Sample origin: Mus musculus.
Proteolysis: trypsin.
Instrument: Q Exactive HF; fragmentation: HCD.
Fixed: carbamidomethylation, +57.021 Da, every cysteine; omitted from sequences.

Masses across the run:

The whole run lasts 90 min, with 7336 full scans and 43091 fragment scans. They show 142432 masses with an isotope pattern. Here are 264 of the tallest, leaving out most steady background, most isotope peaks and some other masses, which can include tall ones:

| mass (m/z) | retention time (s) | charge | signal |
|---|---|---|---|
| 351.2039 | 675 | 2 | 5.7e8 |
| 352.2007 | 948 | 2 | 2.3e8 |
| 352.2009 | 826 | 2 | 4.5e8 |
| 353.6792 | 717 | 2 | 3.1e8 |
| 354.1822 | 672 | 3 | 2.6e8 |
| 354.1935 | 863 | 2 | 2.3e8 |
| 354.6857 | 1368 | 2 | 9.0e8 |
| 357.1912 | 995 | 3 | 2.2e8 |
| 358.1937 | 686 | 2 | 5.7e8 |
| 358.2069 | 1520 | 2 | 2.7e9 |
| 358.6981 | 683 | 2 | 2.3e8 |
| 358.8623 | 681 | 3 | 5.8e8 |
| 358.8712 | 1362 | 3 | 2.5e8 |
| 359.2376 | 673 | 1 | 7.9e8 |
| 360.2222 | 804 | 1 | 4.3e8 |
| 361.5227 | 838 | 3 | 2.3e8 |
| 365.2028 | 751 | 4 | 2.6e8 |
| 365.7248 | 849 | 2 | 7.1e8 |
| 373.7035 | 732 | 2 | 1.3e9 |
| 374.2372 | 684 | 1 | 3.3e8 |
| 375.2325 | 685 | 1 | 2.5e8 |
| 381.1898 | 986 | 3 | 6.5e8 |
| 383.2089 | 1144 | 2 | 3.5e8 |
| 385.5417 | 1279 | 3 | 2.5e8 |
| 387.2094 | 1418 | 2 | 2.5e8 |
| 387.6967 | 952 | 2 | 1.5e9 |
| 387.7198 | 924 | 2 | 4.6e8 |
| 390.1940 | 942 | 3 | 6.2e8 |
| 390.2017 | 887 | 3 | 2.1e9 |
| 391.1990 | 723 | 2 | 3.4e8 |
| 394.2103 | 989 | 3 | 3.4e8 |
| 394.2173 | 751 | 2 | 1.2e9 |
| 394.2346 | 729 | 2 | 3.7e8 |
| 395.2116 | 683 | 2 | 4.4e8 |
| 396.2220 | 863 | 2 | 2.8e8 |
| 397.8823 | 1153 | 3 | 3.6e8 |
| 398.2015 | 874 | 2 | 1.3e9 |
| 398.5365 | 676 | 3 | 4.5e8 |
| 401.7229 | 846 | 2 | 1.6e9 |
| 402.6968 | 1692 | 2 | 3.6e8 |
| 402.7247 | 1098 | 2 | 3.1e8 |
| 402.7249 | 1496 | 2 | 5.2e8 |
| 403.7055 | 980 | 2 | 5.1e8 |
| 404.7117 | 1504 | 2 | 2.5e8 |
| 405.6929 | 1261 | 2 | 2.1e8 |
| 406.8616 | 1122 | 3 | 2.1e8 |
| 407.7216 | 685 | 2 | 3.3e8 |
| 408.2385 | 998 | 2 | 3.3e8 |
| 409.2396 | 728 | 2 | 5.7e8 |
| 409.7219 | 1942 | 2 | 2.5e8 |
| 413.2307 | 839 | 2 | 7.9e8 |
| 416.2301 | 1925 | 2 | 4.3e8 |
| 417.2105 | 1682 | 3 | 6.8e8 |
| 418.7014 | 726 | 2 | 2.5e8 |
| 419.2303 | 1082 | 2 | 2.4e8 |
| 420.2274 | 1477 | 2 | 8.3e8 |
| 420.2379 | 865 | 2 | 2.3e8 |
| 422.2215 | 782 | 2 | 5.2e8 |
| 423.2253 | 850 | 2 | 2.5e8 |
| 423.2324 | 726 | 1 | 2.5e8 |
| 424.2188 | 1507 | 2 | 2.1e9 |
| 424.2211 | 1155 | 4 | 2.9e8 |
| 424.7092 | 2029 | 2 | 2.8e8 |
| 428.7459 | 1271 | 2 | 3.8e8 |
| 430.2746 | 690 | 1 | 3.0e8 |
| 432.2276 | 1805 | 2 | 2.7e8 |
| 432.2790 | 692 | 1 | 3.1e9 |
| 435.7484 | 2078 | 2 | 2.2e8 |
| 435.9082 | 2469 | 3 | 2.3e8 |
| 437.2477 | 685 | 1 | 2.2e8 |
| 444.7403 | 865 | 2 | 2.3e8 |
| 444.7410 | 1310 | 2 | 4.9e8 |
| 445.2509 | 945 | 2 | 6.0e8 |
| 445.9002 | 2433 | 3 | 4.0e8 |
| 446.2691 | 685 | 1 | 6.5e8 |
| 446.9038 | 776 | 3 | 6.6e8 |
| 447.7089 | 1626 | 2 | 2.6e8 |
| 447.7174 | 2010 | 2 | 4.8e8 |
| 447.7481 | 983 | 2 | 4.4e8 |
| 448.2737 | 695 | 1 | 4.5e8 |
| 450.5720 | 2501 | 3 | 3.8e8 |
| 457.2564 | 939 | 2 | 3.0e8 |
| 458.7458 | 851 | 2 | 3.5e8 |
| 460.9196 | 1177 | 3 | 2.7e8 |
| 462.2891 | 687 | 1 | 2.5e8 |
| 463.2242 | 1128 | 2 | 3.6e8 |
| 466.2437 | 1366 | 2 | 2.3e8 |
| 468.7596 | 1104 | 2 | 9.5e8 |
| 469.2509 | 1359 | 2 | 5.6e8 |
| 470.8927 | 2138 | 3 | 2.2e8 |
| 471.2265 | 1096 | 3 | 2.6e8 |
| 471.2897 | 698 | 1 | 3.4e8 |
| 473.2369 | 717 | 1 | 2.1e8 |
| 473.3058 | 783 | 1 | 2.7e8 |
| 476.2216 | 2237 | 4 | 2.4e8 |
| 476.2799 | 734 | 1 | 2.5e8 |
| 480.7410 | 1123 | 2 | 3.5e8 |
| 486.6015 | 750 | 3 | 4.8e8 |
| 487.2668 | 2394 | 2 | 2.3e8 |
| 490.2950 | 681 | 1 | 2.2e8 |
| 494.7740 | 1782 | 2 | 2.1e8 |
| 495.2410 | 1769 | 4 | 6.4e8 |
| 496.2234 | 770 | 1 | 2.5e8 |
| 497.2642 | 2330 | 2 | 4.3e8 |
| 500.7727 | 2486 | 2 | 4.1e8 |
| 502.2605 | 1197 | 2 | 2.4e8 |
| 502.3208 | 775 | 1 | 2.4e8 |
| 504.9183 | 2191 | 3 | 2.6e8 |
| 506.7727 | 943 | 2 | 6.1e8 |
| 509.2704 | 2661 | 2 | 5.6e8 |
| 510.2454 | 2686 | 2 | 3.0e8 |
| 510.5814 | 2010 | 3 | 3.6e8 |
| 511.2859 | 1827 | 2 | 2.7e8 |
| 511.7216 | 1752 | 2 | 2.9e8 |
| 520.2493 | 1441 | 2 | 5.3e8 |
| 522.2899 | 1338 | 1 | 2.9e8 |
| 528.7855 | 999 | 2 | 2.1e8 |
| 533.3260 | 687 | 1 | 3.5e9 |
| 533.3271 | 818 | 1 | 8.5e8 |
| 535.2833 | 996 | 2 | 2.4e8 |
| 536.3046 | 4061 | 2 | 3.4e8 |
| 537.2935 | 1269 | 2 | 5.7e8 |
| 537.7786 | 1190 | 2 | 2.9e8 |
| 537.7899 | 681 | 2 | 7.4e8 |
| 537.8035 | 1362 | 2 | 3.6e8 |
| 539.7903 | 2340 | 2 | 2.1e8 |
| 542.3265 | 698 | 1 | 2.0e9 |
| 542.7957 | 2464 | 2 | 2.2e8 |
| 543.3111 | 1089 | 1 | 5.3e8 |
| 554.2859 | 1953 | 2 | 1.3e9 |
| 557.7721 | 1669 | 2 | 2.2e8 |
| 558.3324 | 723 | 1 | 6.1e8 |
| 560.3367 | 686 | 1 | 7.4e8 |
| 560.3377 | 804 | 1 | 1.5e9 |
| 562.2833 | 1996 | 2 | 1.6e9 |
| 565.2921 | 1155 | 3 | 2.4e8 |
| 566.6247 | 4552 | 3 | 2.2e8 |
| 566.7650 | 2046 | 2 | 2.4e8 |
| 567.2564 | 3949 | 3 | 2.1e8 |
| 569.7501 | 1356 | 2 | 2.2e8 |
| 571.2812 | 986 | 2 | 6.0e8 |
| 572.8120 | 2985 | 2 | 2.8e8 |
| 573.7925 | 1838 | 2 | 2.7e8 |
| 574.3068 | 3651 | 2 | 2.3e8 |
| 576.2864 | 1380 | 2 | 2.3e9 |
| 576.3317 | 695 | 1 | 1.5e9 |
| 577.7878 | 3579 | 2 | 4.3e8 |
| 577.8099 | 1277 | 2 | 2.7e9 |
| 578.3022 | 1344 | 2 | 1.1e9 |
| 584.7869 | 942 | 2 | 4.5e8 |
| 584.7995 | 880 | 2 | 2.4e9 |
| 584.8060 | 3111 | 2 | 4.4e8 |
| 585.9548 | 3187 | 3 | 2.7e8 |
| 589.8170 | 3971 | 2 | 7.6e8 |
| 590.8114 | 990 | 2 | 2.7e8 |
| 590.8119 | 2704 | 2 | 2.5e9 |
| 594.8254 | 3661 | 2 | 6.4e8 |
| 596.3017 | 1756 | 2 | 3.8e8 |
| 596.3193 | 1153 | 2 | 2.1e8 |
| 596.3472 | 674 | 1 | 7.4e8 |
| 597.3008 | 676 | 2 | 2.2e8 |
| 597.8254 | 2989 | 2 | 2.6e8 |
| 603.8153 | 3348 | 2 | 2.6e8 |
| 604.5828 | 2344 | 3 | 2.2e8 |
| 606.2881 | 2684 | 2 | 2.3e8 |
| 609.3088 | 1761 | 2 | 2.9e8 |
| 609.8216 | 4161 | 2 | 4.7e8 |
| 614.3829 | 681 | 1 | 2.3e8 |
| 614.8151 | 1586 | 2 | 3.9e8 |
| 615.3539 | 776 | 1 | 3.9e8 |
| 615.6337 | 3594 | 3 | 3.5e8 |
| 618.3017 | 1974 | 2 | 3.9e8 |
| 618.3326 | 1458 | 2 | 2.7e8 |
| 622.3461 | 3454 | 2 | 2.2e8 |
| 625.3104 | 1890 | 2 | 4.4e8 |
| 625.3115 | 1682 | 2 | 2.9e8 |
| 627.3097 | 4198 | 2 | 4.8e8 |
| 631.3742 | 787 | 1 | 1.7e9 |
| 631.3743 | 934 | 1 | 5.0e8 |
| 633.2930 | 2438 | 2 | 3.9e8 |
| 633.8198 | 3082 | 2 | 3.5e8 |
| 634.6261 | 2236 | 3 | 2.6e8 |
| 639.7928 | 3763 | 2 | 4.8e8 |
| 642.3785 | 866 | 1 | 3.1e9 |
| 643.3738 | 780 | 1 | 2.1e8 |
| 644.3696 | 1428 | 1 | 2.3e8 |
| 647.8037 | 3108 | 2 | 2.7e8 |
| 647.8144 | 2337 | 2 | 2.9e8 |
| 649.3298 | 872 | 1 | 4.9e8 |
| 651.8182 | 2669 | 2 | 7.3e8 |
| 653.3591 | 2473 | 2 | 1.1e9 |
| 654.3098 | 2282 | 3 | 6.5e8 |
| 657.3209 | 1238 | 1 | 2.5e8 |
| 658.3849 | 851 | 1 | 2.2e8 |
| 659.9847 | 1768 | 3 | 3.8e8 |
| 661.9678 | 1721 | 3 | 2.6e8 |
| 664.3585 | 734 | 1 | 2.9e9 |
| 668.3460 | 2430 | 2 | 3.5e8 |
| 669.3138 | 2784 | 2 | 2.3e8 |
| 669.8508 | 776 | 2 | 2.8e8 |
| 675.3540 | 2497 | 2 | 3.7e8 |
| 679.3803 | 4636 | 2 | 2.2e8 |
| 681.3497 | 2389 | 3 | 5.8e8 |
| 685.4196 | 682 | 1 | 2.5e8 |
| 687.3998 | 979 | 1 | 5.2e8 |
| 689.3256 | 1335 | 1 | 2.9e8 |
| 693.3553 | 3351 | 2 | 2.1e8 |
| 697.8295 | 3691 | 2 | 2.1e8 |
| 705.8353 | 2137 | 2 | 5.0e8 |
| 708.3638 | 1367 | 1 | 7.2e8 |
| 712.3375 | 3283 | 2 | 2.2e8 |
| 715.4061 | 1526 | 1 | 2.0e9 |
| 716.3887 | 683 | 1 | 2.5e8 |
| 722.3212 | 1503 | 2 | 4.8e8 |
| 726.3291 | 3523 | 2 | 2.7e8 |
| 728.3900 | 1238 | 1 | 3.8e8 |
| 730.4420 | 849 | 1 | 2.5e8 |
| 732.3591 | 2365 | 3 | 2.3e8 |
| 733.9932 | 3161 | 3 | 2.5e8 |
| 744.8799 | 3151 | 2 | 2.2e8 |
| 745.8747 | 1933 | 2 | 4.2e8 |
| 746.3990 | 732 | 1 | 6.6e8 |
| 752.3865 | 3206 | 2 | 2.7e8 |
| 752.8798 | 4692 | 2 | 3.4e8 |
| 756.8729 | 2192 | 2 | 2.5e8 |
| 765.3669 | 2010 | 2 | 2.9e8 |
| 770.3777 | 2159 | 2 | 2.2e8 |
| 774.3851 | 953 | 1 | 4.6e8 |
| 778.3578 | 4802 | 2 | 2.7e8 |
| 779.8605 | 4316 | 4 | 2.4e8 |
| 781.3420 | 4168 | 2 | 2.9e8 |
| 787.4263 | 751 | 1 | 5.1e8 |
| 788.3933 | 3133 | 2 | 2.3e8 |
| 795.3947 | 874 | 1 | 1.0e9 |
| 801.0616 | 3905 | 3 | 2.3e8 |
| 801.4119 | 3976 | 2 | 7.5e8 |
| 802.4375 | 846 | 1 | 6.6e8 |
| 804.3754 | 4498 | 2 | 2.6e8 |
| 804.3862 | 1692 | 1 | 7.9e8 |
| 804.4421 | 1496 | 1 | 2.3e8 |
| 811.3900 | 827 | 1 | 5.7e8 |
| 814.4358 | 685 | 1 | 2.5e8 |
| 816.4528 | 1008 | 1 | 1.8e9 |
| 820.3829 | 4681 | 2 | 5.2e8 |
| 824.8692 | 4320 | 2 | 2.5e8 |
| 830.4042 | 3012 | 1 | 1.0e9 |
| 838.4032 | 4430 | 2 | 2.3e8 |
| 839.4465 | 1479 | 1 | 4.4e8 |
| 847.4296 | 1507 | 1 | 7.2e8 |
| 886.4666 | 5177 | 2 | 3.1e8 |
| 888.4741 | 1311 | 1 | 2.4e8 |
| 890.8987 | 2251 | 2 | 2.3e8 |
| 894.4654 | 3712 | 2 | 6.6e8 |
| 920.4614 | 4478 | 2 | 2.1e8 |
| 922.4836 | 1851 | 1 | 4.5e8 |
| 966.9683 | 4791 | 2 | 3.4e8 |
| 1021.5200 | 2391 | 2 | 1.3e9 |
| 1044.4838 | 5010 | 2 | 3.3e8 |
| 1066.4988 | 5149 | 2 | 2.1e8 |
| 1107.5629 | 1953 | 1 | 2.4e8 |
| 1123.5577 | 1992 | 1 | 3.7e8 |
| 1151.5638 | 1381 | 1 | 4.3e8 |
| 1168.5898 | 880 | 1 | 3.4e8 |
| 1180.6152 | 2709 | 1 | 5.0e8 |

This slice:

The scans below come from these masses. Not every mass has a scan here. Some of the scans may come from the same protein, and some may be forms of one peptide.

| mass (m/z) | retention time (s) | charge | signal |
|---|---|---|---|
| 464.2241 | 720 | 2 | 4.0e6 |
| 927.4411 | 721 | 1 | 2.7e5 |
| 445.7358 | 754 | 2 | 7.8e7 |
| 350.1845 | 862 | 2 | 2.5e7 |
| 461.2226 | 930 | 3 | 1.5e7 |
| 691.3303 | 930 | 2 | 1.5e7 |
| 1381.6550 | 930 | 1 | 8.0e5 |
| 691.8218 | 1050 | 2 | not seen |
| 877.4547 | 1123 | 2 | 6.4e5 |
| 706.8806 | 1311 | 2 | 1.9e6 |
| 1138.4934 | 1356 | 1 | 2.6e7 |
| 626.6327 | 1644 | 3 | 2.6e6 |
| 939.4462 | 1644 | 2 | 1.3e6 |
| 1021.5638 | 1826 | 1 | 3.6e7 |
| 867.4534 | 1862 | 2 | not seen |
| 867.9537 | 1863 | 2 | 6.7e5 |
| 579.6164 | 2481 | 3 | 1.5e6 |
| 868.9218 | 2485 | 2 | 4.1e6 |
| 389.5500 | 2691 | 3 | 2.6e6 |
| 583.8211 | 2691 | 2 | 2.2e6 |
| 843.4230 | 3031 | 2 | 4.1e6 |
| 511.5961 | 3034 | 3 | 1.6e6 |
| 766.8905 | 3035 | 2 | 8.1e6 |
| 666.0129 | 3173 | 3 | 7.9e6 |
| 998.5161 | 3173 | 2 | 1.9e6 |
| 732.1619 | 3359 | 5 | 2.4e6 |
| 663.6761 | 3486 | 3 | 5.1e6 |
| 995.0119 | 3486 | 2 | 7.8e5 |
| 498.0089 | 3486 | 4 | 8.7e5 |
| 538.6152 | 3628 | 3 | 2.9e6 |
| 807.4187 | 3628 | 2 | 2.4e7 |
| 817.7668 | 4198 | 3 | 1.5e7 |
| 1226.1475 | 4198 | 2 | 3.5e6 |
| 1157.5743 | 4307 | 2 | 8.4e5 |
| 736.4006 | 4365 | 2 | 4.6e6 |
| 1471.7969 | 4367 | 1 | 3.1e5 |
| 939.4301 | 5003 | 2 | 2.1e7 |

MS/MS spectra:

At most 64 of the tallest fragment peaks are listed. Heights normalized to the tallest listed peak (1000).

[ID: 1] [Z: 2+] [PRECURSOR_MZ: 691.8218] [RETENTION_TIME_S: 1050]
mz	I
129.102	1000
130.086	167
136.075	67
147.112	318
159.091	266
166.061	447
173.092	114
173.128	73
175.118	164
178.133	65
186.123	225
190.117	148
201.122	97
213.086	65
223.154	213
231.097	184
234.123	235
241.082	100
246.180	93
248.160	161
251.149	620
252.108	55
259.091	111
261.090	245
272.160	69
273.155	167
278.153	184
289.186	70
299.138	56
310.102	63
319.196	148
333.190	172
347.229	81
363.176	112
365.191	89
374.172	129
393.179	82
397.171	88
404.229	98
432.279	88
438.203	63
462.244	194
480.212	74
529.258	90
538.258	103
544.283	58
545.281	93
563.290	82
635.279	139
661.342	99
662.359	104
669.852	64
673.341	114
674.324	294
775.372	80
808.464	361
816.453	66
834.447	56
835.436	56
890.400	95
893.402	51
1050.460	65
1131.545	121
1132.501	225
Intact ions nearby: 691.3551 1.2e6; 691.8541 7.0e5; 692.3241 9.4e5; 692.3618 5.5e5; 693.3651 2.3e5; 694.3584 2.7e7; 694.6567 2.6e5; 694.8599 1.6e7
Fragment annotation:
- y1-18, 129.102
- b2, 251.149
- y1, 147.112
- immonium W, 159.091
- y9, 1132.501
- a2, 223.154
- y2, 333.190
- y1-17, 130.086
- y10^2, 635.279
- y3, 404.229
- y7, 890.400
- b3, 365.191
- y6, 775.372
- b9, 1050.460
Candidate: IHNQN[Deamidated]NEQAWK (90%); or IHNQNN[Deamidated]EQAWK (5%)
Protein: Holocytochrome c-type synthase (Hccs, P53702)

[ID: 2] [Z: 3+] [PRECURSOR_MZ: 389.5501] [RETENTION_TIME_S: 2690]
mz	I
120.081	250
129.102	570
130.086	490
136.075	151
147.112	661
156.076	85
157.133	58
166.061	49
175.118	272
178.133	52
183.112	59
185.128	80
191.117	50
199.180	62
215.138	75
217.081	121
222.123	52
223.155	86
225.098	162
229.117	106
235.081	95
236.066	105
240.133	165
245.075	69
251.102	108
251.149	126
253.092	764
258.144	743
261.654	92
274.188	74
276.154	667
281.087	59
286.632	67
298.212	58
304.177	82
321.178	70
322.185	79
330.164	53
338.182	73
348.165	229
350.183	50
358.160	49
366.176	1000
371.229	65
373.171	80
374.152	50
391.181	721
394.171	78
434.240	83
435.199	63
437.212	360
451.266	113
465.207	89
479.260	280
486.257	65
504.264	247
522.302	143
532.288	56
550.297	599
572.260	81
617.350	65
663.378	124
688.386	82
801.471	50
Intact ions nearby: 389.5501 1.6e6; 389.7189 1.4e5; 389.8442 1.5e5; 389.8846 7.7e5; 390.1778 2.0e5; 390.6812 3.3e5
Fragment annotation:
- b3, 366.176
- int(DH), 253.092
- y2-18, 258.144
- y3, 391.181
- y2, 276.154
- y1, 147.112
- b5, 550.297
- y1-18, 129.102
- y1-17, 130.086
- int(DHLA), 437.212
- b4, 479.260
- y4, 504.264
- b3-18, 348.165
- b4^2, 240.133
- int(DH-28), 225.098
- a5, 522.302
- int(HL), 251.149
- b6, 663.378
- int(N[Deamidated]E-28), 217.081
- a4, 451.266
- b2, 229.117
- int(HL-28), 223.155
- y6, 688.386
- int(LA), 185.128
- y3-18, 373.171
- int(HLA), 322.185
- a3, 338.182
- int(N[Deamidated]E), 245.075
- y5, 617.350
- y4-18, 486.257
- int(LAL), 298.212
- int(LA-28), 157.133
- b5-18, 532.288
- y7, 801.471
- y3-17, 374.152
- int(LN[Deamidated]E), 358.160
Candidate: IDHLALLN[Deamidated]EK (99%)
Protein: Nuclear mitotic apparatus protein 1 (Numa1, E9Q7G0)

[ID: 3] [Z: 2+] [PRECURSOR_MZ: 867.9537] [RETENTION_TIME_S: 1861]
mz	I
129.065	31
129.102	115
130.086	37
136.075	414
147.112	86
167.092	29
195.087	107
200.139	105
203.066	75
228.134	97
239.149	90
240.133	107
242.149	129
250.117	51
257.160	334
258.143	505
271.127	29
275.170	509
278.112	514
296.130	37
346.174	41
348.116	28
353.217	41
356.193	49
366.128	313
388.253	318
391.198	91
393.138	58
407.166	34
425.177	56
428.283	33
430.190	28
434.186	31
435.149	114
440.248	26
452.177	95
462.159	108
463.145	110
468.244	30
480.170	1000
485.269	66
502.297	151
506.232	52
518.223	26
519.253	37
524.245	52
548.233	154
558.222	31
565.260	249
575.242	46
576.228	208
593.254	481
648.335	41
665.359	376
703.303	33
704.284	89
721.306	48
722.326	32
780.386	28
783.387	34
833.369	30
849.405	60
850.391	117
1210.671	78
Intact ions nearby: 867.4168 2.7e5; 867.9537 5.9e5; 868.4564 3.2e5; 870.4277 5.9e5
Fragment annotation:
- y1-18, 129.102
- b2, 195.087
- y2-18, 200.139
- y1, 147.112
- y11, 1210.671
- b8, 849.405
- b4, 425.177
- b5, 524.245
- b5-18, 506.232
- y1-17, 130.086
- b3, 296.130
- b4-18, 407.166
- y4, 428.283
- a2, 167.092
Candidate: GHTEVPEVKEEAPLAK as its M+1 isotope (40%); or something else (60%)
Protein: Phosphatidylinositol-3,5-bisphosphate 3-phosphatase MTMR3 (Mtmr3, Q8K296), if the peptide is right

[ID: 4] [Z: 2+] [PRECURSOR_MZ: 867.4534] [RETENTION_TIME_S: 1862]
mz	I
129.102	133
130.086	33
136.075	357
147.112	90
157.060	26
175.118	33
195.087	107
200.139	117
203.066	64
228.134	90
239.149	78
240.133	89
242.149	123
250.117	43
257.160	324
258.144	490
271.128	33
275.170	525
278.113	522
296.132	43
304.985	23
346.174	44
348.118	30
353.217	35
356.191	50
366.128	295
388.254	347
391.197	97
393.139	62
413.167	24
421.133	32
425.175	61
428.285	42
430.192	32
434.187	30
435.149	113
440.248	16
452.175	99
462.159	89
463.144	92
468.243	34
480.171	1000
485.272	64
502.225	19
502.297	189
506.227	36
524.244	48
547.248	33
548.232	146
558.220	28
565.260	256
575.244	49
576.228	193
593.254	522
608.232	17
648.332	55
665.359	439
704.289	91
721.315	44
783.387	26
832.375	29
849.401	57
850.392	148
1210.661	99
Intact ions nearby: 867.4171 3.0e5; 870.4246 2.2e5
Fragment annotation:
- y1-18, 129.102
- y2-18, 200.139
- b2, 195.087
- y11, 1210.661
- y1, 147.112
- b4, 425.175
- b8, 849.401
- b5, 524.244
- b3, 296.132
- y4, 428.285
- b5-18, 506.227
- y1-17, 130.086
Candidate: GHTEVPEVKEEAPLAK (85%); or something else (15%)
Protein: Phosphatidylinositol-3,5-bisphosphate 3-phosphatase MTMR3 (Mtmr3, Q8K296)

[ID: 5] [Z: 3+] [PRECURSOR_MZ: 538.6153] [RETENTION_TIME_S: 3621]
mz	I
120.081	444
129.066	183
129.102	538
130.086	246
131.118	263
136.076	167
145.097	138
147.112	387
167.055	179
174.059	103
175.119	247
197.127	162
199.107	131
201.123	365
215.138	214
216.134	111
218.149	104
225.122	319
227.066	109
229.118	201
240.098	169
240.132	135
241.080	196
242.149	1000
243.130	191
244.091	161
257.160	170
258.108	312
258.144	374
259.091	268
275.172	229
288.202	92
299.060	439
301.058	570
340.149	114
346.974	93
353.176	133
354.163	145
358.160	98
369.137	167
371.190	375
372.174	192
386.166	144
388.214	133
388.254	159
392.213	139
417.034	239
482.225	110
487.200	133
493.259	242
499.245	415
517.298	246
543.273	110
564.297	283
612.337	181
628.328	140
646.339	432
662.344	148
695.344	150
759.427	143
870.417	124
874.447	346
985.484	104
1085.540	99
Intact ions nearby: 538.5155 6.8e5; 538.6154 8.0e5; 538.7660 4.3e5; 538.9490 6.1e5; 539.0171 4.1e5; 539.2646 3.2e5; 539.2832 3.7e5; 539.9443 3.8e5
Fragment annotation:
- b2, 242.149
- y1-18, 129.102
- y5, 646.339
- b4, 499.245
- y1, 147.112
- b3, 371.190
- y2-17, 258.144
- y7, 874.447
- b2-17, 225.122
- y1-17, 130.086
- y4, 517.298
- y2, 275.172
- int(LEE), 372.174
- b5, 612.337
- y2-18, 257.160
- y3, 388.254
- b3-17, 354.163
- int(QEQ), 386.166
- y6, 759.427
- y5-18, 628.328
- b3-18, 353.176
- int(DLEE), 487.200
- int(DLE-18), 340.149
- b4-17, 482.225
- y8-17, 985.484
- int(DLE), 358.160
Candidate: LQEQLQDLEELQK (99%)
Protein: Nuclear mitotic apparatus protein 1 (Numa1, E9Q7G0)

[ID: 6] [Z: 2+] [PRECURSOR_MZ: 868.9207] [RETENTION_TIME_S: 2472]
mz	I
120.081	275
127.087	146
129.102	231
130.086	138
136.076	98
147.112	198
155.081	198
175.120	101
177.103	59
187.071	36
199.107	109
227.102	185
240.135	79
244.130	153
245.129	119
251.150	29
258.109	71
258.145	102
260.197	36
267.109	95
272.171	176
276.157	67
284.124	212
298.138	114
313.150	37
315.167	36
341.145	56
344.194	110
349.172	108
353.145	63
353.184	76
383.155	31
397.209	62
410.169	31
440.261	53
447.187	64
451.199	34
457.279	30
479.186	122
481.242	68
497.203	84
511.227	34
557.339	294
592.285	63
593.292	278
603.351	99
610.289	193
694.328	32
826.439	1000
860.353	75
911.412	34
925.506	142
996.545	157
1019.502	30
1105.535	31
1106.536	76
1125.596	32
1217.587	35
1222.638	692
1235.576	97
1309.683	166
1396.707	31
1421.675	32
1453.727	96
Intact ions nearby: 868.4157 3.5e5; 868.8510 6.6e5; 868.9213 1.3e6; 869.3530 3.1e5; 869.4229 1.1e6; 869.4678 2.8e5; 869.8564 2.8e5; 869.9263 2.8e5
Fragment annotation:
- y8, 826.439
- y12, 1222.638
- y5, 557.339
- b3, 284.124
- b2, 155.081
- int(PE), 227.102
- y2, 272.171
- y13, 1309.683
- y10, 996.545
- a2, 127.087
- y9, 925.506
- int(PEA), 298.138
- int(PE-28), 199.107
- y1, 175.120
- y15, 1453.727
- b6-18, 497.203
- int(PEAV), 397.209
- b4, 341.145
- a4, 313.150
- int(EG), 187.071
- b10, 911.412
- y11, 1125.596
- b5-18, 410.169
- y14, 1396.707
Candidate: GPEGSSPEAVPGDATIPR (99%)
Protein: Polyamine-modulated factor 1 (Pmf1, Q9CPV5)

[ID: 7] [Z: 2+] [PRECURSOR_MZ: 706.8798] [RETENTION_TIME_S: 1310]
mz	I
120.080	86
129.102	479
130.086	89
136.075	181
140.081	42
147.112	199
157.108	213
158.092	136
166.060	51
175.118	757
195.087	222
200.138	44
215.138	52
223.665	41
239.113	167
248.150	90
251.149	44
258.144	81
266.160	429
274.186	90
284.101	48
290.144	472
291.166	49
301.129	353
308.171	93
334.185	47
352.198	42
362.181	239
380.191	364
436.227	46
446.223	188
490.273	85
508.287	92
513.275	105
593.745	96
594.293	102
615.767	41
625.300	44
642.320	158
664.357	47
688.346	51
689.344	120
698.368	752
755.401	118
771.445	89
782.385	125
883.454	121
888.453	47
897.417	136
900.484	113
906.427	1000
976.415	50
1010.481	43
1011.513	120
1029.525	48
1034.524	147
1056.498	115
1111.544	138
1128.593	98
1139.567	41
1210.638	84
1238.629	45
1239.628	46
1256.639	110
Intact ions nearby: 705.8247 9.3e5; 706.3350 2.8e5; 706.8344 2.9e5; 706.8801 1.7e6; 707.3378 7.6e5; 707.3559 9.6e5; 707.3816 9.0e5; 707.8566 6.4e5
Fragment annotation:
- y1, 175.118
- precursor-17^2, 698.368
- y1-18, 157.108
- b5, 642.320
- y1-17, 158.092
- b7, 883.454
- b8, 1011.513
- b6, 755.401
- y7, 900.484
- y10, 1256.639
- b4, 513.275
- y9, 1128.593
- y2, 274.186
- y6, 771.445
- a10, 1210.638
- y8, 1029.525
- y10-17, 1239.628
- b10, 1238.629
- b5-17, 625.300
- b9, 1139.567
Candidate: RQVEELQQQVR (99%)
Protein: Polyamine-modulated factor 1 (Pmf1, Q9CPV5)

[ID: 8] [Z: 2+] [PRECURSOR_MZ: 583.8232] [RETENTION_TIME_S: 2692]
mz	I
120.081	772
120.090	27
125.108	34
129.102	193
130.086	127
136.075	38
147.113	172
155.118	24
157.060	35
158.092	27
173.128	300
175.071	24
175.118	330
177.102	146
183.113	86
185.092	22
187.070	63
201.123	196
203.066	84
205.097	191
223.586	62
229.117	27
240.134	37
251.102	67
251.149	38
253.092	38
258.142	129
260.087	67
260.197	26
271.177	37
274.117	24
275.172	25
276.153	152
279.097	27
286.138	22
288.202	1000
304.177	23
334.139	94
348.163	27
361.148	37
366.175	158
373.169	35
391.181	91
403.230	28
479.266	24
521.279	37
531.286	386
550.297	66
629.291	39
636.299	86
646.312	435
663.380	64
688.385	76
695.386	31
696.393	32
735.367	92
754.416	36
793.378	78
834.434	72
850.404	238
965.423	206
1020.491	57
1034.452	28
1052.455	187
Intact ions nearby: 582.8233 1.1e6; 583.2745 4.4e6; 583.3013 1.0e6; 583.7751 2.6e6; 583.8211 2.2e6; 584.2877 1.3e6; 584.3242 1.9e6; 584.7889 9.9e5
The same neutral mass as scan 2, in a different charge state and at about the same time. The peaks in common include that scan's b2, b3, b5, b6, y1, y2, y3 and y6.
Fragment annotation:
- a2, 201.123
- y1-18, 129.102
- y1, 147.113
- b3, 366.175
- y2, 276.153
- y2-18, 258.142
- y1-17, 130.086
- y3, 391.181
- y6, 688.385
- b5, 550.297
- b6, 663.380
- y3-18, 373.169
- b2, 229.117
- b3-18, 348.163
Candidate: IDHLALLN[Deamidated]EK (99%)
Protein: Nuclear mitotic apparatus protein 1 (Numa1, E9Q7G0)

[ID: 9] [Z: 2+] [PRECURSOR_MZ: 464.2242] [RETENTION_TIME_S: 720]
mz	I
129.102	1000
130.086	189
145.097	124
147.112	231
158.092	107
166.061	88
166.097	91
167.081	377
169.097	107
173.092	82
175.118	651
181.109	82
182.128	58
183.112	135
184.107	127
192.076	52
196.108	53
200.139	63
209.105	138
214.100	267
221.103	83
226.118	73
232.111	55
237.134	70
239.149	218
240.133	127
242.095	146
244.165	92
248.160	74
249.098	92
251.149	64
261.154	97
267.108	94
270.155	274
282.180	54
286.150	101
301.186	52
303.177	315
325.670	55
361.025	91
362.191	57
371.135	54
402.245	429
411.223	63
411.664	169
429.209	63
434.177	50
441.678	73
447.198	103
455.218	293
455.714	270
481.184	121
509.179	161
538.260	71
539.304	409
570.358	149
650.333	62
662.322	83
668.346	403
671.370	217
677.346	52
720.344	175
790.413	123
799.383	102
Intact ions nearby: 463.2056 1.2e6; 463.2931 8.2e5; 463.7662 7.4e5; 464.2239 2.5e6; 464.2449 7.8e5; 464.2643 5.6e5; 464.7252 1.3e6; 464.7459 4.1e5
Fragment annotation:
- y1, 175.118
- y3, 402.245
- y4, 539.304
- y5, 668.346
- y2, 303.177
- precursor-18^2, 455.218
- y4^2, 270.155
- precursor-17^2, 455.714
- b4-17, 509.179
- b2-18, 242.095
- y1-17, 158.092
- y6, 799.383
- y2-17, 286.150
- y5-18, 650.333
- y5-18^2, 325.670
- a2, 232.111
- b3-18, 371.135
Candidate: QMEHVQR (99%)
Protein: THO complex subunit 2 (Thoc2, B1AZI6)

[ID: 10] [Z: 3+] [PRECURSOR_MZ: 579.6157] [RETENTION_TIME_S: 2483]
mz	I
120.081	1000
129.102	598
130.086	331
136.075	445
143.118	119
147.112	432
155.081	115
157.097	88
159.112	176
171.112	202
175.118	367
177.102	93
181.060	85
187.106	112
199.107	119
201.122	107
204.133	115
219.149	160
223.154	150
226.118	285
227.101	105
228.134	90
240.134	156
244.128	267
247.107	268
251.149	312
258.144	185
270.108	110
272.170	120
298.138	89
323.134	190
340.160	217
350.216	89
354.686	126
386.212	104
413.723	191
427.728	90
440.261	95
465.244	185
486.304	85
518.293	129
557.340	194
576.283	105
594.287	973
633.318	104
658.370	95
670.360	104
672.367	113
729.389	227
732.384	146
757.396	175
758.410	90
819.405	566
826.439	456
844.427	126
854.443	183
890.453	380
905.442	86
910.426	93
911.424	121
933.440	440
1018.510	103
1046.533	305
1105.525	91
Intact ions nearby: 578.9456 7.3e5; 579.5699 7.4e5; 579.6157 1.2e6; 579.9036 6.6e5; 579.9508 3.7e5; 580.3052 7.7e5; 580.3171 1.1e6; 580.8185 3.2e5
The same neutral mass as scan 6, in a different charge state and at about the same time. Recurring here: scan 6's b2, y1, y2, y5 and y8.
Fragment annotation:
- y8, 826.439
- y1, 175.118
- y7, 729.389
- y5, 557.340
- y8^2, 413.723
- b4-18, 323.134
- y2, 272.170
- b2, 155.081
- y6, 672.367
- y4, 486.304
Candidate: GPEGSSPEAVPGDATIPR (90%)
Protein: Polyamine-modulated factor 1 (Pmf1, Q9CPV5)

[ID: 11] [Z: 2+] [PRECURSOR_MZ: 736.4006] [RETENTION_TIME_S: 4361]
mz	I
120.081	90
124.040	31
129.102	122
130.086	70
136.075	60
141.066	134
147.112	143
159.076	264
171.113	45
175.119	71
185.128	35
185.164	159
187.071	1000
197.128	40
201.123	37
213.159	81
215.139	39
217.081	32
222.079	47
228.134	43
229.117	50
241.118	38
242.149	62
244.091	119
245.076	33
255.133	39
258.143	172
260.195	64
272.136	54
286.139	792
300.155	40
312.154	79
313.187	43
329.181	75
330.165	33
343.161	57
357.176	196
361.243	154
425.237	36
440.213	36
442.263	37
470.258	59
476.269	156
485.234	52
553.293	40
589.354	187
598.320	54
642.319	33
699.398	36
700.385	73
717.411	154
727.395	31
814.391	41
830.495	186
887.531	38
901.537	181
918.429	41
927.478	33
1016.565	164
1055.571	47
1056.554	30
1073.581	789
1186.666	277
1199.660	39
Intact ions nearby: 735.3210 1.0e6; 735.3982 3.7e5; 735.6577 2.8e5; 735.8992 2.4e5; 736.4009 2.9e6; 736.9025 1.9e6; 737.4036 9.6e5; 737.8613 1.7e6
Fragment annotation:
- b2, 187.071
- b3, 286.139
- y10, 1073.581
- y11, 1186.666
- a2, 159.076
- int(QLD), 357.176
- y5, 589.354
- y7, 830.495
- y8, 901.537
- a3, 258.143
- y9, 1016.565
- int(VL-28), 185.164
- y4, 476.269
- y3, 361.243
- y6, 717.411
- y1, 147.112
- y1-18, 129.102
- int(GDA), 244.091
- int(VL), 213.159
- int(LDT-18), 312.154
- y6-17, 700.385
- y1-17, 130.086
- y2, 260.195
- int(LQ), 242.149
- int(LQLD), 470.258
- int(EV), 229.117
- y10-18, 1055.571
- int(LG), 171.113
- int(ALQ), 313.187
- int(DAL), 300.155
- int(TL-18), 197.128
- int(TL), 215.139
- y8-18^2, 442.263
- int(EV-28), 201.123
- y6-18, 699.398
- int(AL), 185.128
- int(LDT), 330.165
- int(DT), 217.081
- precursor-18^2, 727.395
- y10-17, 1056.554
Candidate: GEVLGDALQLDTLK (99%)
Protein: Nuclear mitotic apparatus protein 1 (Numa1, E9Q7G0)

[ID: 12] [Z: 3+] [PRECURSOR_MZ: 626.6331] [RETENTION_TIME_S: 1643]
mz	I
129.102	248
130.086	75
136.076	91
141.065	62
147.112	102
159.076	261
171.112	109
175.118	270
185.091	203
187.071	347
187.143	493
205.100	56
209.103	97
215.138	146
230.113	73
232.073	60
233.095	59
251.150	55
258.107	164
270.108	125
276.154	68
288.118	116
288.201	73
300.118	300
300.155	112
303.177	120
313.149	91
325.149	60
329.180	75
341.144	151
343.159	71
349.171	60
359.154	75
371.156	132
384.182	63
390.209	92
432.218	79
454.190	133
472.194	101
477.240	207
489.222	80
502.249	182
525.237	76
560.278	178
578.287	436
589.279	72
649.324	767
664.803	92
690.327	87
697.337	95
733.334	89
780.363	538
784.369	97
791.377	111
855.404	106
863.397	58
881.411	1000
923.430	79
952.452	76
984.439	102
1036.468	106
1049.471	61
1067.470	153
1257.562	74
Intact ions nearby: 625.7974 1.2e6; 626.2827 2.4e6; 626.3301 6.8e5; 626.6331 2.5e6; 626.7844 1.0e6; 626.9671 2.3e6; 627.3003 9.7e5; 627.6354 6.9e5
Fragment annotation:
- y1, 175.118
- y4, 560.278
- y2, 303.177
- b3, 300.155
- b2, 171.112
- y7, 855.404
- y8, 984.439
- y6, 784.369
- y5, 697.337
- y11^2, 664.803
- y12^2, 733.334
- y3, 432.218
- y10, 1257.562
- y5^2, 349.171
Candidate: IGELHACIEASHQEQR (99%)
Protein: Nuclear mitotic apparatus protein 1 (Numa1, E9Q7G0)

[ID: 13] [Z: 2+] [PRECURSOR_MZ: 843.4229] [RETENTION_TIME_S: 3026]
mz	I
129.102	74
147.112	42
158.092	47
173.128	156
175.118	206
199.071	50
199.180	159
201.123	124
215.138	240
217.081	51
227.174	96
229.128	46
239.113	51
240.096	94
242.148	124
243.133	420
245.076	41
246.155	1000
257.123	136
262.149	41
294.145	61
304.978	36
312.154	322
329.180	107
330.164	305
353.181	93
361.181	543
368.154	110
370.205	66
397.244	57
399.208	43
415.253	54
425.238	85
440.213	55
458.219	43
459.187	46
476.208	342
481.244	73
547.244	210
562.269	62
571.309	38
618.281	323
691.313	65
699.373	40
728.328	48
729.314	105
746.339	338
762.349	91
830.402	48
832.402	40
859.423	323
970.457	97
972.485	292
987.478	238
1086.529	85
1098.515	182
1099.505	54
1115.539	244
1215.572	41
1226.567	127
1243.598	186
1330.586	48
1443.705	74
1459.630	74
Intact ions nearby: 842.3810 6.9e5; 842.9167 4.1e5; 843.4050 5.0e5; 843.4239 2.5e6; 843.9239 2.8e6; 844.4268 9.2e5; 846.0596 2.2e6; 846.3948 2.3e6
Fragment annotation:
- y2, 246.155
- y3, 361.181
- b2, 243.133
- y4, 476.208
- y7, 746.339
- y6, 618.281
- y8, 859.423
- b3-18, 312.154
- b3, 330.164
- y10, 1115.539
- a2, 215.138
- y9, 987.478
- y5, 547.244
- y1, 175.118
- y11, 1243.598
- y10-17, 1098.515
- int(SL-28), 173.128
- int(QQ), 257.123
- y11-17, 1226.567
- int(SL), 201.123
- int(LQ), 242.148
- int(SLQ), 329.180
- y7-17, 729.314
- y9-17, 970.457
- b4-18, 425.238
- y13, 1443.705
- int(LQQ), 370.205
- int(ES), 217.081
- int(ES-18), 199.071
- y7-18, 728.328
- y1-17, 158.092
- y2-17, 229.128
- int(ESLQ), 458.219
- b5, 571.309
Candidate: LESLQQQLQAAN[Deamidated]DAR (99%)
Protein: Nuclear mitotic apparatus protein 1 (Numa1, E9Q7G0)

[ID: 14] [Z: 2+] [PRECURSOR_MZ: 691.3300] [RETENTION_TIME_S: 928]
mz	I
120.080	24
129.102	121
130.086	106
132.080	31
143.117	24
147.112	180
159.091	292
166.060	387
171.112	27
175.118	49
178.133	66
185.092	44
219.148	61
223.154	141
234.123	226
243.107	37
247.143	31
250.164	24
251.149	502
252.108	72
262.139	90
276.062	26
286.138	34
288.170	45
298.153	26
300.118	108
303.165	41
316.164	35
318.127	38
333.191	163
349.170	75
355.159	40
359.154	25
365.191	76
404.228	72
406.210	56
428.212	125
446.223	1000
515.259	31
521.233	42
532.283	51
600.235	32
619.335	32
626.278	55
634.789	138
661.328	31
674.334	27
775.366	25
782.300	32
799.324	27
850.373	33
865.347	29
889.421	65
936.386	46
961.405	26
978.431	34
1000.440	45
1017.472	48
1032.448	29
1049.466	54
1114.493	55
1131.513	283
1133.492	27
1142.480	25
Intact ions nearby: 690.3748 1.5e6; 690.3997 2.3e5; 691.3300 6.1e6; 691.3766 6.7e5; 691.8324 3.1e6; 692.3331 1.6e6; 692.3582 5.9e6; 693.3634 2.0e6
Against scan 1, this peptide measures about 0.98 Da lighter. The peaks in common include that scan's b2, b3, y1, y2, y3 and y6. Shifted by that mass, divided by the ion's charge: scan 1's b9 to 1049.466, y7 to 889.421, y9 to 1131.513, y10^2 to 634.789.
Fragment annotation:
- b2, 251.149
- immonium W, 159.091
- y9, 1131.513
- y1, 147.112
- y2, 333.191
- a2, 223.154
- y10^2, 634.789
- y1-18, 129.102
- y1-17, 130.086
- b3, 365.191
- int(HN), 252.108
- y3, 404.228
- y7, 889.421
- y10-17^2, 626.278
- y9-17, 1114.493
- b9, 1049.466
- y4, 532.283
- y8, 1017.472
- y8-17, 1000.440
- int(NQ), 243.107
- y2-17, 316.164
- b8, 978.431
- b7, 850.373
- y5, 661.328
- y4-17, 515.259
- b9-17, 1032.448
- b8-17, 961.405
- y6, 775.366
Candidate: IHNQNNEQAWK (99%)
Protein: Holocytochrome c-type synthase (Hccs, P53702)

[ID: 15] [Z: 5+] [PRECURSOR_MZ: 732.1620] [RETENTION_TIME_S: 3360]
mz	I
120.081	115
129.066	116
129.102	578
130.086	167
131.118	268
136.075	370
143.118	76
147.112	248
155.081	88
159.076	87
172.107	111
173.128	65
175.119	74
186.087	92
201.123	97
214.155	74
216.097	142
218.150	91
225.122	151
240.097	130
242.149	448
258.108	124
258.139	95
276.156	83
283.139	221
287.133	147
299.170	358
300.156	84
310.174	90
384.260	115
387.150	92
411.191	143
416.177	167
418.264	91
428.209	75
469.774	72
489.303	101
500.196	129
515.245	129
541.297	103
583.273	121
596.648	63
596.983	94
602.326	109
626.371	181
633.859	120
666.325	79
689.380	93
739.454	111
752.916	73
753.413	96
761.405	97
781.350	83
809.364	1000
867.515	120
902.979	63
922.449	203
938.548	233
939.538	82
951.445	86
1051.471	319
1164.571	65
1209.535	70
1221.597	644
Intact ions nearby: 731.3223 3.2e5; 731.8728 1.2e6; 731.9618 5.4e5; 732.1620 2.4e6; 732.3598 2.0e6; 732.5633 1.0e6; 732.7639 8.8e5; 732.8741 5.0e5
Fragment annotation:
- y1-18, 129.102
- y1, 147.112
- y9, 938.548
- int(GQP), 283.139
- y6, 626.371
- y1-17, 130.086
- b4, 416.177
- b3, 287.133
- b5, 515.245
- y12^2, 633.859
- y8, 867.515
- y7, 739.454
- y17^3, 602.326
- y5, 489.303
- y2-17, 201.123
- y14-17^2, 753.413
- y13-17^2, 689.380
- int(QEE), 387.150
- y2, 218.150
- y4, 418.264
- b2, 159.076
- int(EAV), 300.156
- y14-18^2, 752.916
- y9^2, 469.774
- y17^2, 902.979
Candidate: TGQEVQEEAVEIHSEGQPGQQQSQLAQLHASLAK as its M+1 isotope (90%)
Protein: Nuclear mitotic apparatus protein 1 (Numa1, E9Q7G0)

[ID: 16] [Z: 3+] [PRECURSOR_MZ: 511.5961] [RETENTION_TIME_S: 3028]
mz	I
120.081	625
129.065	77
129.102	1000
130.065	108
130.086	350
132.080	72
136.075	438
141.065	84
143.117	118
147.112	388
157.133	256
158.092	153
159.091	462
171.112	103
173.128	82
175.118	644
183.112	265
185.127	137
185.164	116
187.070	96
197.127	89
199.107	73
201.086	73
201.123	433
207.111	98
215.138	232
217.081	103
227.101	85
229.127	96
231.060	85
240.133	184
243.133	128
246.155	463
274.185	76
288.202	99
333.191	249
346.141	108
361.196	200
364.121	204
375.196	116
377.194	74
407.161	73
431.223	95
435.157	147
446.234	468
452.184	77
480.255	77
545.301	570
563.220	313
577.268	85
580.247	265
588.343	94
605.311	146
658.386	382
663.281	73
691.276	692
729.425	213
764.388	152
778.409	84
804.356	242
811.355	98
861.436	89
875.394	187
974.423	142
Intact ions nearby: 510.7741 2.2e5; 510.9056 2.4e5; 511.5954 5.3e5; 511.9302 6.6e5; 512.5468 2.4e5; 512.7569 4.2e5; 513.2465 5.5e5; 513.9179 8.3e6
Fragment annotation:
- b6, 691.276
- y1, 175.118
- y5, 545.301
- y4, 446.234
- y2, 246.155
- y6, 658.386
- b5, 563.220
- b7, 804.356
- y7, 729.425
- b3, 364.121
- b8, 875.394
- y1-17, 158.092
- b4, 435.157
- y3, 375.196
- b6^2, 346.141
- y2-17, 229.127
- int(DHAQ), 452.184
- a6, 663.281
Candidate: [Gln->pyro-Glu]-QDHAQQLAIVAEAR (99%)
Protein: Nuclear mitotic apparatus protein 1 (Numa1, E9Q7G0)

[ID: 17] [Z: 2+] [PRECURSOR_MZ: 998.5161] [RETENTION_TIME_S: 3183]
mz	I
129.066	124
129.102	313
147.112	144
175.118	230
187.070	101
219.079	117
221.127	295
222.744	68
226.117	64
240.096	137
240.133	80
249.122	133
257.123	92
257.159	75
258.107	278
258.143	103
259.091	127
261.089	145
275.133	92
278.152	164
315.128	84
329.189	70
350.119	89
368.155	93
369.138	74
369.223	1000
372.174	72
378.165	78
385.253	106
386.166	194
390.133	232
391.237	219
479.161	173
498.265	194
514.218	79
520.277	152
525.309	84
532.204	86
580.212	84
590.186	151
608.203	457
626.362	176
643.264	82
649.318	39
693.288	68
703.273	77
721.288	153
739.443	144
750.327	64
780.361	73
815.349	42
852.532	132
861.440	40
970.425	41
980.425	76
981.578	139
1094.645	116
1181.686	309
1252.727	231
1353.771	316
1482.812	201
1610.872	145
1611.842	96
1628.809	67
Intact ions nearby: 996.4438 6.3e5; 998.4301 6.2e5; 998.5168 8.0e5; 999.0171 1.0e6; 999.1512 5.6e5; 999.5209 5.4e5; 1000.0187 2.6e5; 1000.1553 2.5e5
Fragment annotation:
- y3, 369.223
- y12, 1353.771
- y10, 1181.686
- b3, 258.107
- y11, 1252.727
- y1, 175.118
- y13, 1482.812
- b4, 386.166
- y4, 498.265
- y5, 626.362
- y14, 1610.872
- y6, 739.443
- y8, 981.578
- b3-18, 240.096
- y7, 852.532
- b2, 129.066
- y9, 1094.645
- int(KE), 258.143
- int(GE), 187.070
- b4-18, 368.155
- int(QQ), 257.123
- int(GEQ), 315.128
- b6, 643.264
- int(KE-18), 240.133
- b5, 514.218
- b4-17, 369.138
- b8, 815.349
Candidate: AGEQQETASLELLKEPPR (99%)
Protein: Nuclear mitotic apparatus protein 1 (Numa1, E9Q7G0)

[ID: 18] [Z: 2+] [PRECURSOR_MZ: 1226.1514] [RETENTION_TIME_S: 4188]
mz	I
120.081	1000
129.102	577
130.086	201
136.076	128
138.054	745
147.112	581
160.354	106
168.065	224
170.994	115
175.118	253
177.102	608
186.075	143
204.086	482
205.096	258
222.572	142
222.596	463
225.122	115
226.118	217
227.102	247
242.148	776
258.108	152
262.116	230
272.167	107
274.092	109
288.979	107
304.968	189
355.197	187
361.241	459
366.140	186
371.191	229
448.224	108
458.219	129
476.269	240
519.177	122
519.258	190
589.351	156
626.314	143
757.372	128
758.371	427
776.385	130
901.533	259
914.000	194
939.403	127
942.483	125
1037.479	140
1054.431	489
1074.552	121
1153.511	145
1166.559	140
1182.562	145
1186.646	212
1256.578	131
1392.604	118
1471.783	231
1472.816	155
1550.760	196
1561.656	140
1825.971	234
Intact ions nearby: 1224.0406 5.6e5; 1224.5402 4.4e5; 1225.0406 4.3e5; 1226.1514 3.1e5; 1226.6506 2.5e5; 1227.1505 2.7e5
Compared with scan 11, the neutral mass is about 979.50 Da heavier. Recurring here: scan 11's y1, y3, y4, y5, y8 and y11. Moved by the same mass: that scan's b2 to 1166.559 (b11 here).
Fragment annotation:
- b2, 242.148
- y1, 147.112
- y1-18, 129.102
- y3, 361.241
- y8, 901.533
- y4, 476.269
- y17, 1825.971
- y14, 1471.783
- b3, 371.191
- y11, 1186.646
- y1-17, 130.086
- b15, 1550.760
- int(PEK), 355.197
- y5, 589.351
- b6, 626.314
- b11, 1166.559
- b4, 458.219
- b2-17, 225.122
Candidate: LQESPAPEKGEVLGDALQLDTLK (99%)
Protein: Nuclear mitotic apparatus protein 1 (Numa1, E9Q7G0)

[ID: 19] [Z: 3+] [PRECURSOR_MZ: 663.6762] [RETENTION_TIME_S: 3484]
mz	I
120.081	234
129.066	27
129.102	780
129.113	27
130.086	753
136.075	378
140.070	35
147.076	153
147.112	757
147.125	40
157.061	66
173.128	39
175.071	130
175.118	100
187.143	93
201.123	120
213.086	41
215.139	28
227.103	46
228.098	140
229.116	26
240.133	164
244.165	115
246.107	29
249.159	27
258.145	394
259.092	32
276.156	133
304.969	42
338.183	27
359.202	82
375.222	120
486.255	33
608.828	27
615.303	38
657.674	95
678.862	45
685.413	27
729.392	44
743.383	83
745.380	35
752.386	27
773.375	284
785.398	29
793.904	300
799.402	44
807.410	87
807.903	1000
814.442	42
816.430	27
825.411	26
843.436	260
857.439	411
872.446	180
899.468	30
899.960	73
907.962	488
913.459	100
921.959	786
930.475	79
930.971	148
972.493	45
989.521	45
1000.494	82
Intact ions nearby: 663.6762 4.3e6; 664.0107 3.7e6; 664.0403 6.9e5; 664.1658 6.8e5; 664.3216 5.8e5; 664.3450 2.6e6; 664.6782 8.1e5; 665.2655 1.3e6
Fragment annotation:
- b14^2, 807.903
- b16^2, 921.959
- y1-18, 129.102
- y1, 147.112
- y1-17, 130.086
- b15^2, 857.439
- y2-18, 258.145
- b7, 773.375
- b8, 872.446
- a2, 147.076
- b3-18, 228.098
- y2, 276.156
- b2, 175.071
- y3, 375.222
- int(SL), 201.123
- precursor-18^3, 657.674
- y13-17^2, 807.410
- b13^2, 743.383
- b9, 1000.494
- b2-18, 157.061
- y8, 989.521
- b12^2, 678.862
- y8-17, 972.493
- int(SL-28), 173.128
- a7, 745.380
- y4-18, 486.255
- int(EE), 259.092
- y15-17^2, 899.468
- b3, 246.107
- y10^2, 608.828
- immonium R, 129.113
- int(EV), 229.116
Candidate: SSALREEVQSLREEVEK (99%)
Protein: Nuclear mitotic apparatus protein 1 (Numa1, E9Q7G0)

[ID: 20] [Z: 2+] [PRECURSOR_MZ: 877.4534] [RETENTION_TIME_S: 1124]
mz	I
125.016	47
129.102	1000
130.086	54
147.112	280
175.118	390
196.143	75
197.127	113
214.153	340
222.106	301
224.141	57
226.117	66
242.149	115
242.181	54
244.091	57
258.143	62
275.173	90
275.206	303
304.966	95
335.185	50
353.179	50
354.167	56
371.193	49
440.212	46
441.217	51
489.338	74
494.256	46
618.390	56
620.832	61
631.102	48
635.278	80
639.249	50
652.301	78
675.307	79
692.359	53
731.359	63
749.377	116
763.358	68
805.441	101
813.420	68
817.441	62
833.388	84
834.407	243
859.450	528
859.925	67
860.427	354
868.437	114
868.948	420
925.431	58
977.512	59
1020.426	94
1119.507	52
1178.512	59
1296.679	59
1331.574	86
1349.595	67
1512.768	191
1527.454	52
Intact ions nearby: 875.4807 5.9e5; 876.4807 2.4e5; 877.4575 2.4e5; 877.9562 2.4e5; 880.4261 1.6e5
Fragment annotation:
- y1-18, 129.102
- precursor-17^2, 868.948
- a2, 214.153
- y2, 275.206
- y1, 147.112
- y13, 1512.768
- b2, 242.149
- precursor-18^2, 868.437
- b9-17, 1020.426
- b6-17, 635.278
- b12-17^2, 675.307
- b6, 652.301
- y4, 489.338
- y14^2, 813.420
- b12-17, 1349.595
- b13-18^2, 731.359
- y11, 1296.679
- b2-18, 224.141
- b3-17, 354.167
- y5, 618.390
- y1-17, 130.086
- y12^2, 692.359
- b10-17, 1119.507
- b3-18, 353.179
- b3, 371.193
- b4-18, 440.212
Candidate: QIESGHQQEVETLKK (99%)
Protein: Phosphatidylinositol-3,5-bisphosphate 3-phosphatase MTMR3 (Mtmr3, Q8K296)

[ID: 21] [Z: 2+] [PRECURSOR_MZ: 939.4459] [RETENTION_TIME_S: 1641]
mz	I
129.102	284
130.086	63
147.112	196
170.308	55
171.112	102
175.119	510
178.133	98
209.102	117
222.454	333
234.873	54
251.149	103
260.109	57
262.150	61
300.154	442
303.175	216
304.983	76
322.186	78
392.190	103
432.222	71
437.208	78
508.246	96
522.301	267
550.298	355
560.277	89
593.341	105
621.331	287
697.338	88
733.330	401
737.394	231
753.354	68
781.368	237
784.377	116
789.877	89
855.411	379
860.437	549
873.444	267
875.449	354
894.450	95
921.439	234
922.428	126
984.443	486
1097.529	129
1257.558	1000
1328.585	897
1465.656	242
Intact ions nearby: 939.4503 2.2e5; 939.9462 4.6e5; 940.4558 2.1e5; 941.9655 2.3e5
Same neutral mass as scan 12, in a different charge state and at about the same time. Shared peaks include that scan's y3, y4, y5, y6, y7, y8, y10 and y12^2.
Fragment annotation:
- y10, 1257.558
- y11, 1328.585
- y1, 175.119
- y8, 984.443
- b3, 300.154
- y12^2, 733.330
- y7, 855.411
- b5, 550.298
- b6, 621.331
- a5, 522.301
- y12, 1465.656
- b7, 781.368
- y2, 303.175
- y9, 1097.529
- int(HA), 209.102
- y6, 784.377
- a6, 593.341
- int(LH), 251.149
- b2, 171.112
- b8, 894.450
- y13^2, 789.877
- y4, 560.277
- y5, 697.338
- int(LHA), 322.186
- y3, 432.222
Candidate: IGELHACIEASHQEQR (99%)
Protein: Nuclear mitotic apparatus protein 1 (Numa1, E9Q7G0)

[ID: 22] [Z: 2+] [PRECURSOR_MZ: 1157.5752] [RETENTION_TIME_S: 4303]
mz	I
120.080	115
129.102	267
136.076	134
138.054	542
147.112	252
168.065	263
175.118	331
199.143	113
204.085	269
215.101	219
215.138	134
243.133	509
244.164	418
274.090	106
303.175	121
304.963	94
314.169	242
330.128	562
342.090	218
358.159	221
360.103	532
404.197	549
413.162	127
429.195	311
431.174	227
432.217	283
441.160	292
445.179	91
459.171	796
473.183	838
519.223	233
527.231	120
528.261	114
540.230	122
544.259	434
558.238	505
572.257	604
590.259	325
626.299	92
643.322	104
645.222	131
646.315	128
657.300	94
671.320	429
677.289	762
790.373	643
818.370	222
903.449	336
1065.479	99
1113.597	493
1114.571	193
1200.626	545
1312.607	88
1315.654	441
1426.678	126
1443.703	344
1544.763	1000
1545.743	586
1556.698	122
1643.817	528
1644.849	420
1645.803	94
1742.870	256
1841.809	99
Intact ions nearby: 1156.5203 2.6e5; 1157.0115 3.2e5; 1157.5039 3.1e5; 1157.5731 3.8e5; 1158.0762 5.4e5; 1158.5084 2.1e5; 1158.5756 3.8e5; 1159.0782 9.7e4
Fragment annotation:
- y14, 1544.763
- b4, 473.183
- int(EDDV), 459.171
- y6, 677.289
- y7, 790.373
- b5, 572.257
- int(DDV), 330.128
- y3, 404.197
- y11, 1200.626
- int(EDD), 360.103
- y15, 1643.817
- b2, 243.133
- y10, 1113.597
- y12, 1315.654
- a5, 544.259
- b6, 671.320
- y2, 244.164
- y13, 1443.703
- y8, 903.449
- y5, 590.259
- int(DDVV), 429.195
- y1-18, 129.102
- y16, 1742.870
- y1, 147.112
- int(DVV), 314.169
- y4, 519.223
- b3, 358.159
- int(DV), 215.101
- int(EDD-18), 342.090
- a2, 215.138
- y13-17, 1426.678
- int(VV), 199.143
Candidate: IEDDVVVTQDSPLILSADCPK (99%)
Protein: Xaa-Pro aminopeptidase 3 (Xpnpep3, B7ZMP1)

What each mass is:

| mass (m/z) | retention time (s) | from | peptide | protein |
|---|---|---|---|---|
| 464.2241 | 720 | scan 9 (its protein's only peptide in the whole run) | QMEHVQR | Thoc2 (rests on one peptide) |
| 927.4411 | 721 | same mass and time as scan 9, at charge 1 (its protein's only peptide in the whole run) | QMEHVQR | Thoc2 (rests on one peptide) |
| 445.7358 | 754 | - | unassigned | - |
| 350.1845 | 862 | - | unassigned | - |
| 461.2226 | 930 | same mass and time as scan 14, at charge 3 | IHNQNNEQAWK | Hccs |
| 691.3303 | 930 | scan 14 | IHNQNNEQAWK | Hccs |
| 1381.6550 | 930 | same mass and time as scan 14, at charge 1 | IHNQNNEQAWK | Hccs |
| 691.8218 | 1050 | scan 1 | IHNQN[Deamidated]NEQAWK (site uncertain) | Hccs |
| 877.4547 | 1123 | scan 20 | QIESGHQQEVETLKK | Mtmr3 |
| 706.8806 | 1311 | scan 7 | RQVEELQQQVR | Pmf1 |
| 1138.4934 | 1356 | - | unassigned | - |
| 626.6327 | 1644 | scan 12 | IGELHACIEASHQEQR | Numa1 |
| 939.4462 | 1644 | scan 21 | IGELHACIEASHQEQR | Numa1 |
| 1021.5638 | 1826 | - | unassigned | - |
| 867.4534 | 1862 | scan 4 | GHTEVPEVKEEAPLAK | Mtmr3 |
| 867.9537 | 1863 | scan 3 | GHTEVPEVKEEAPLAK as its M+1 isotope (only a guess) | Mtmr3, if the peptide is right |
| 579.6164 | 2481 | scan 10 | GPEGSSPEAVPGDATIPR | Pmf1 |
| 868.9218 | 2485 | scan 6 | GPEGSSPEAVPGDATIPR | Pmf1 |
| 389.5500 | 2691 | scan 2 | IDHLALLN[Deamidated]EK | Numa1 |
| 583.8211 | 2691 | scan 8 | IDHLALLN[Deamidated]EK | Numa1 |
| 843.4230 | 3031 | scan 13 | LESLQQQLQAAN[Deamidated]DAR | Numa1 |
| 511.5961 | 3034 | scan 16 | [Gln->pyro-Glu]-QDHAQQLAIVAEAR | Numa1 |
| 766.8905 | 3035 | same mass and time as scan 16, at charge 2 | [Gln->pyro-Glu]-QDHAQQLAIVAEAR | Numa1 |
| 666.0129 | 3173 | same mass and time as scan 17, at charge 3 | AGEQQETASLELLKEPPR | Numa1 |
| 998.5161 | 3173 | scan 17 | AGEQQETASLELLKEPPR | Numa1 |
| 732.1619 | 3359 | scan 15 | TGQEVQEEAVEIHSEGQPGQQQSQLAQLHASLAK as its M+1 isotope | Numa1 |
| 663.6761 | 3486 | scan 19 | SSALREEVQSLREEVEK | Numa1 |
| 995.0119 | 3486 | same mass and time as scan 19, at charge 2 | SSALREEVQSLREEVEK | Numa1 |
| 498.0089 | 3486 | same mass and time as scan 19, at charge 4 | SSALREEVQSLREEVEK | Numa1 |
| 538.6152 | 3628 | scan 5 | LQEQLQDLEELQK | Numa1 |
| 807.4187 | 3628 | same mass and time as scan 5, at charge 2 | LQEQLQDLEELQK | Numa1 |
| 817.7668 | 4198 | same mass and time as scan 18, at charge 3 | LQESPAPEKGEVLGDALQLDTLK | Numa1 |
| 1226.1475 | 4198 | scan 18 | LQESPAPEKGEVLGDALQLDTLK | Numa1 |
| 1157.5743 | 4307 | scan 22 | IEDDVVVTQDSPLILSADCPK | Xpnpep3 |
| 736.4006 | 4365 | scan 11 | GEVLGDALQLDTLK | Numa1 |
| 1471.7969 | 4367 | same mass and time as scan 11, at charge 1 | GEVLGDALQLDTLK | Numa1 |
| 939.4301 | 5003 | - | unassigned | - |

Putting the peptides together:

- Scans 2, 5, 8, 11, 12, 13, 15, 16, 17, 18, 19 and 21: 10 peptides of Nuclear mitotic apparatus protein 1 (Numa1, E9Q7G0). These scans cover residues 256-265, 395-417, 573-586, 611-625, 646-661, 837-870, 913-930, 1283-1299 and 1613-1625 of its 2094 residues.
- Scans 4 and 20: 2 peptides of Phosphatidylinositol-3,5-bisphosphate 3-phosphatase MTMR3 (Mtmr3, Q8K296). These scans cover residues 710-725 and 1031-1045 of its 1196 residues. Scan 3 may belong here too.
- Scans 6, 7 and 10: 2 peptides of Polyamine-modulated factor 1 (Pmf1, Q9CPV5). These scans cover residues 14-31 and 168-178 of its 202 residues.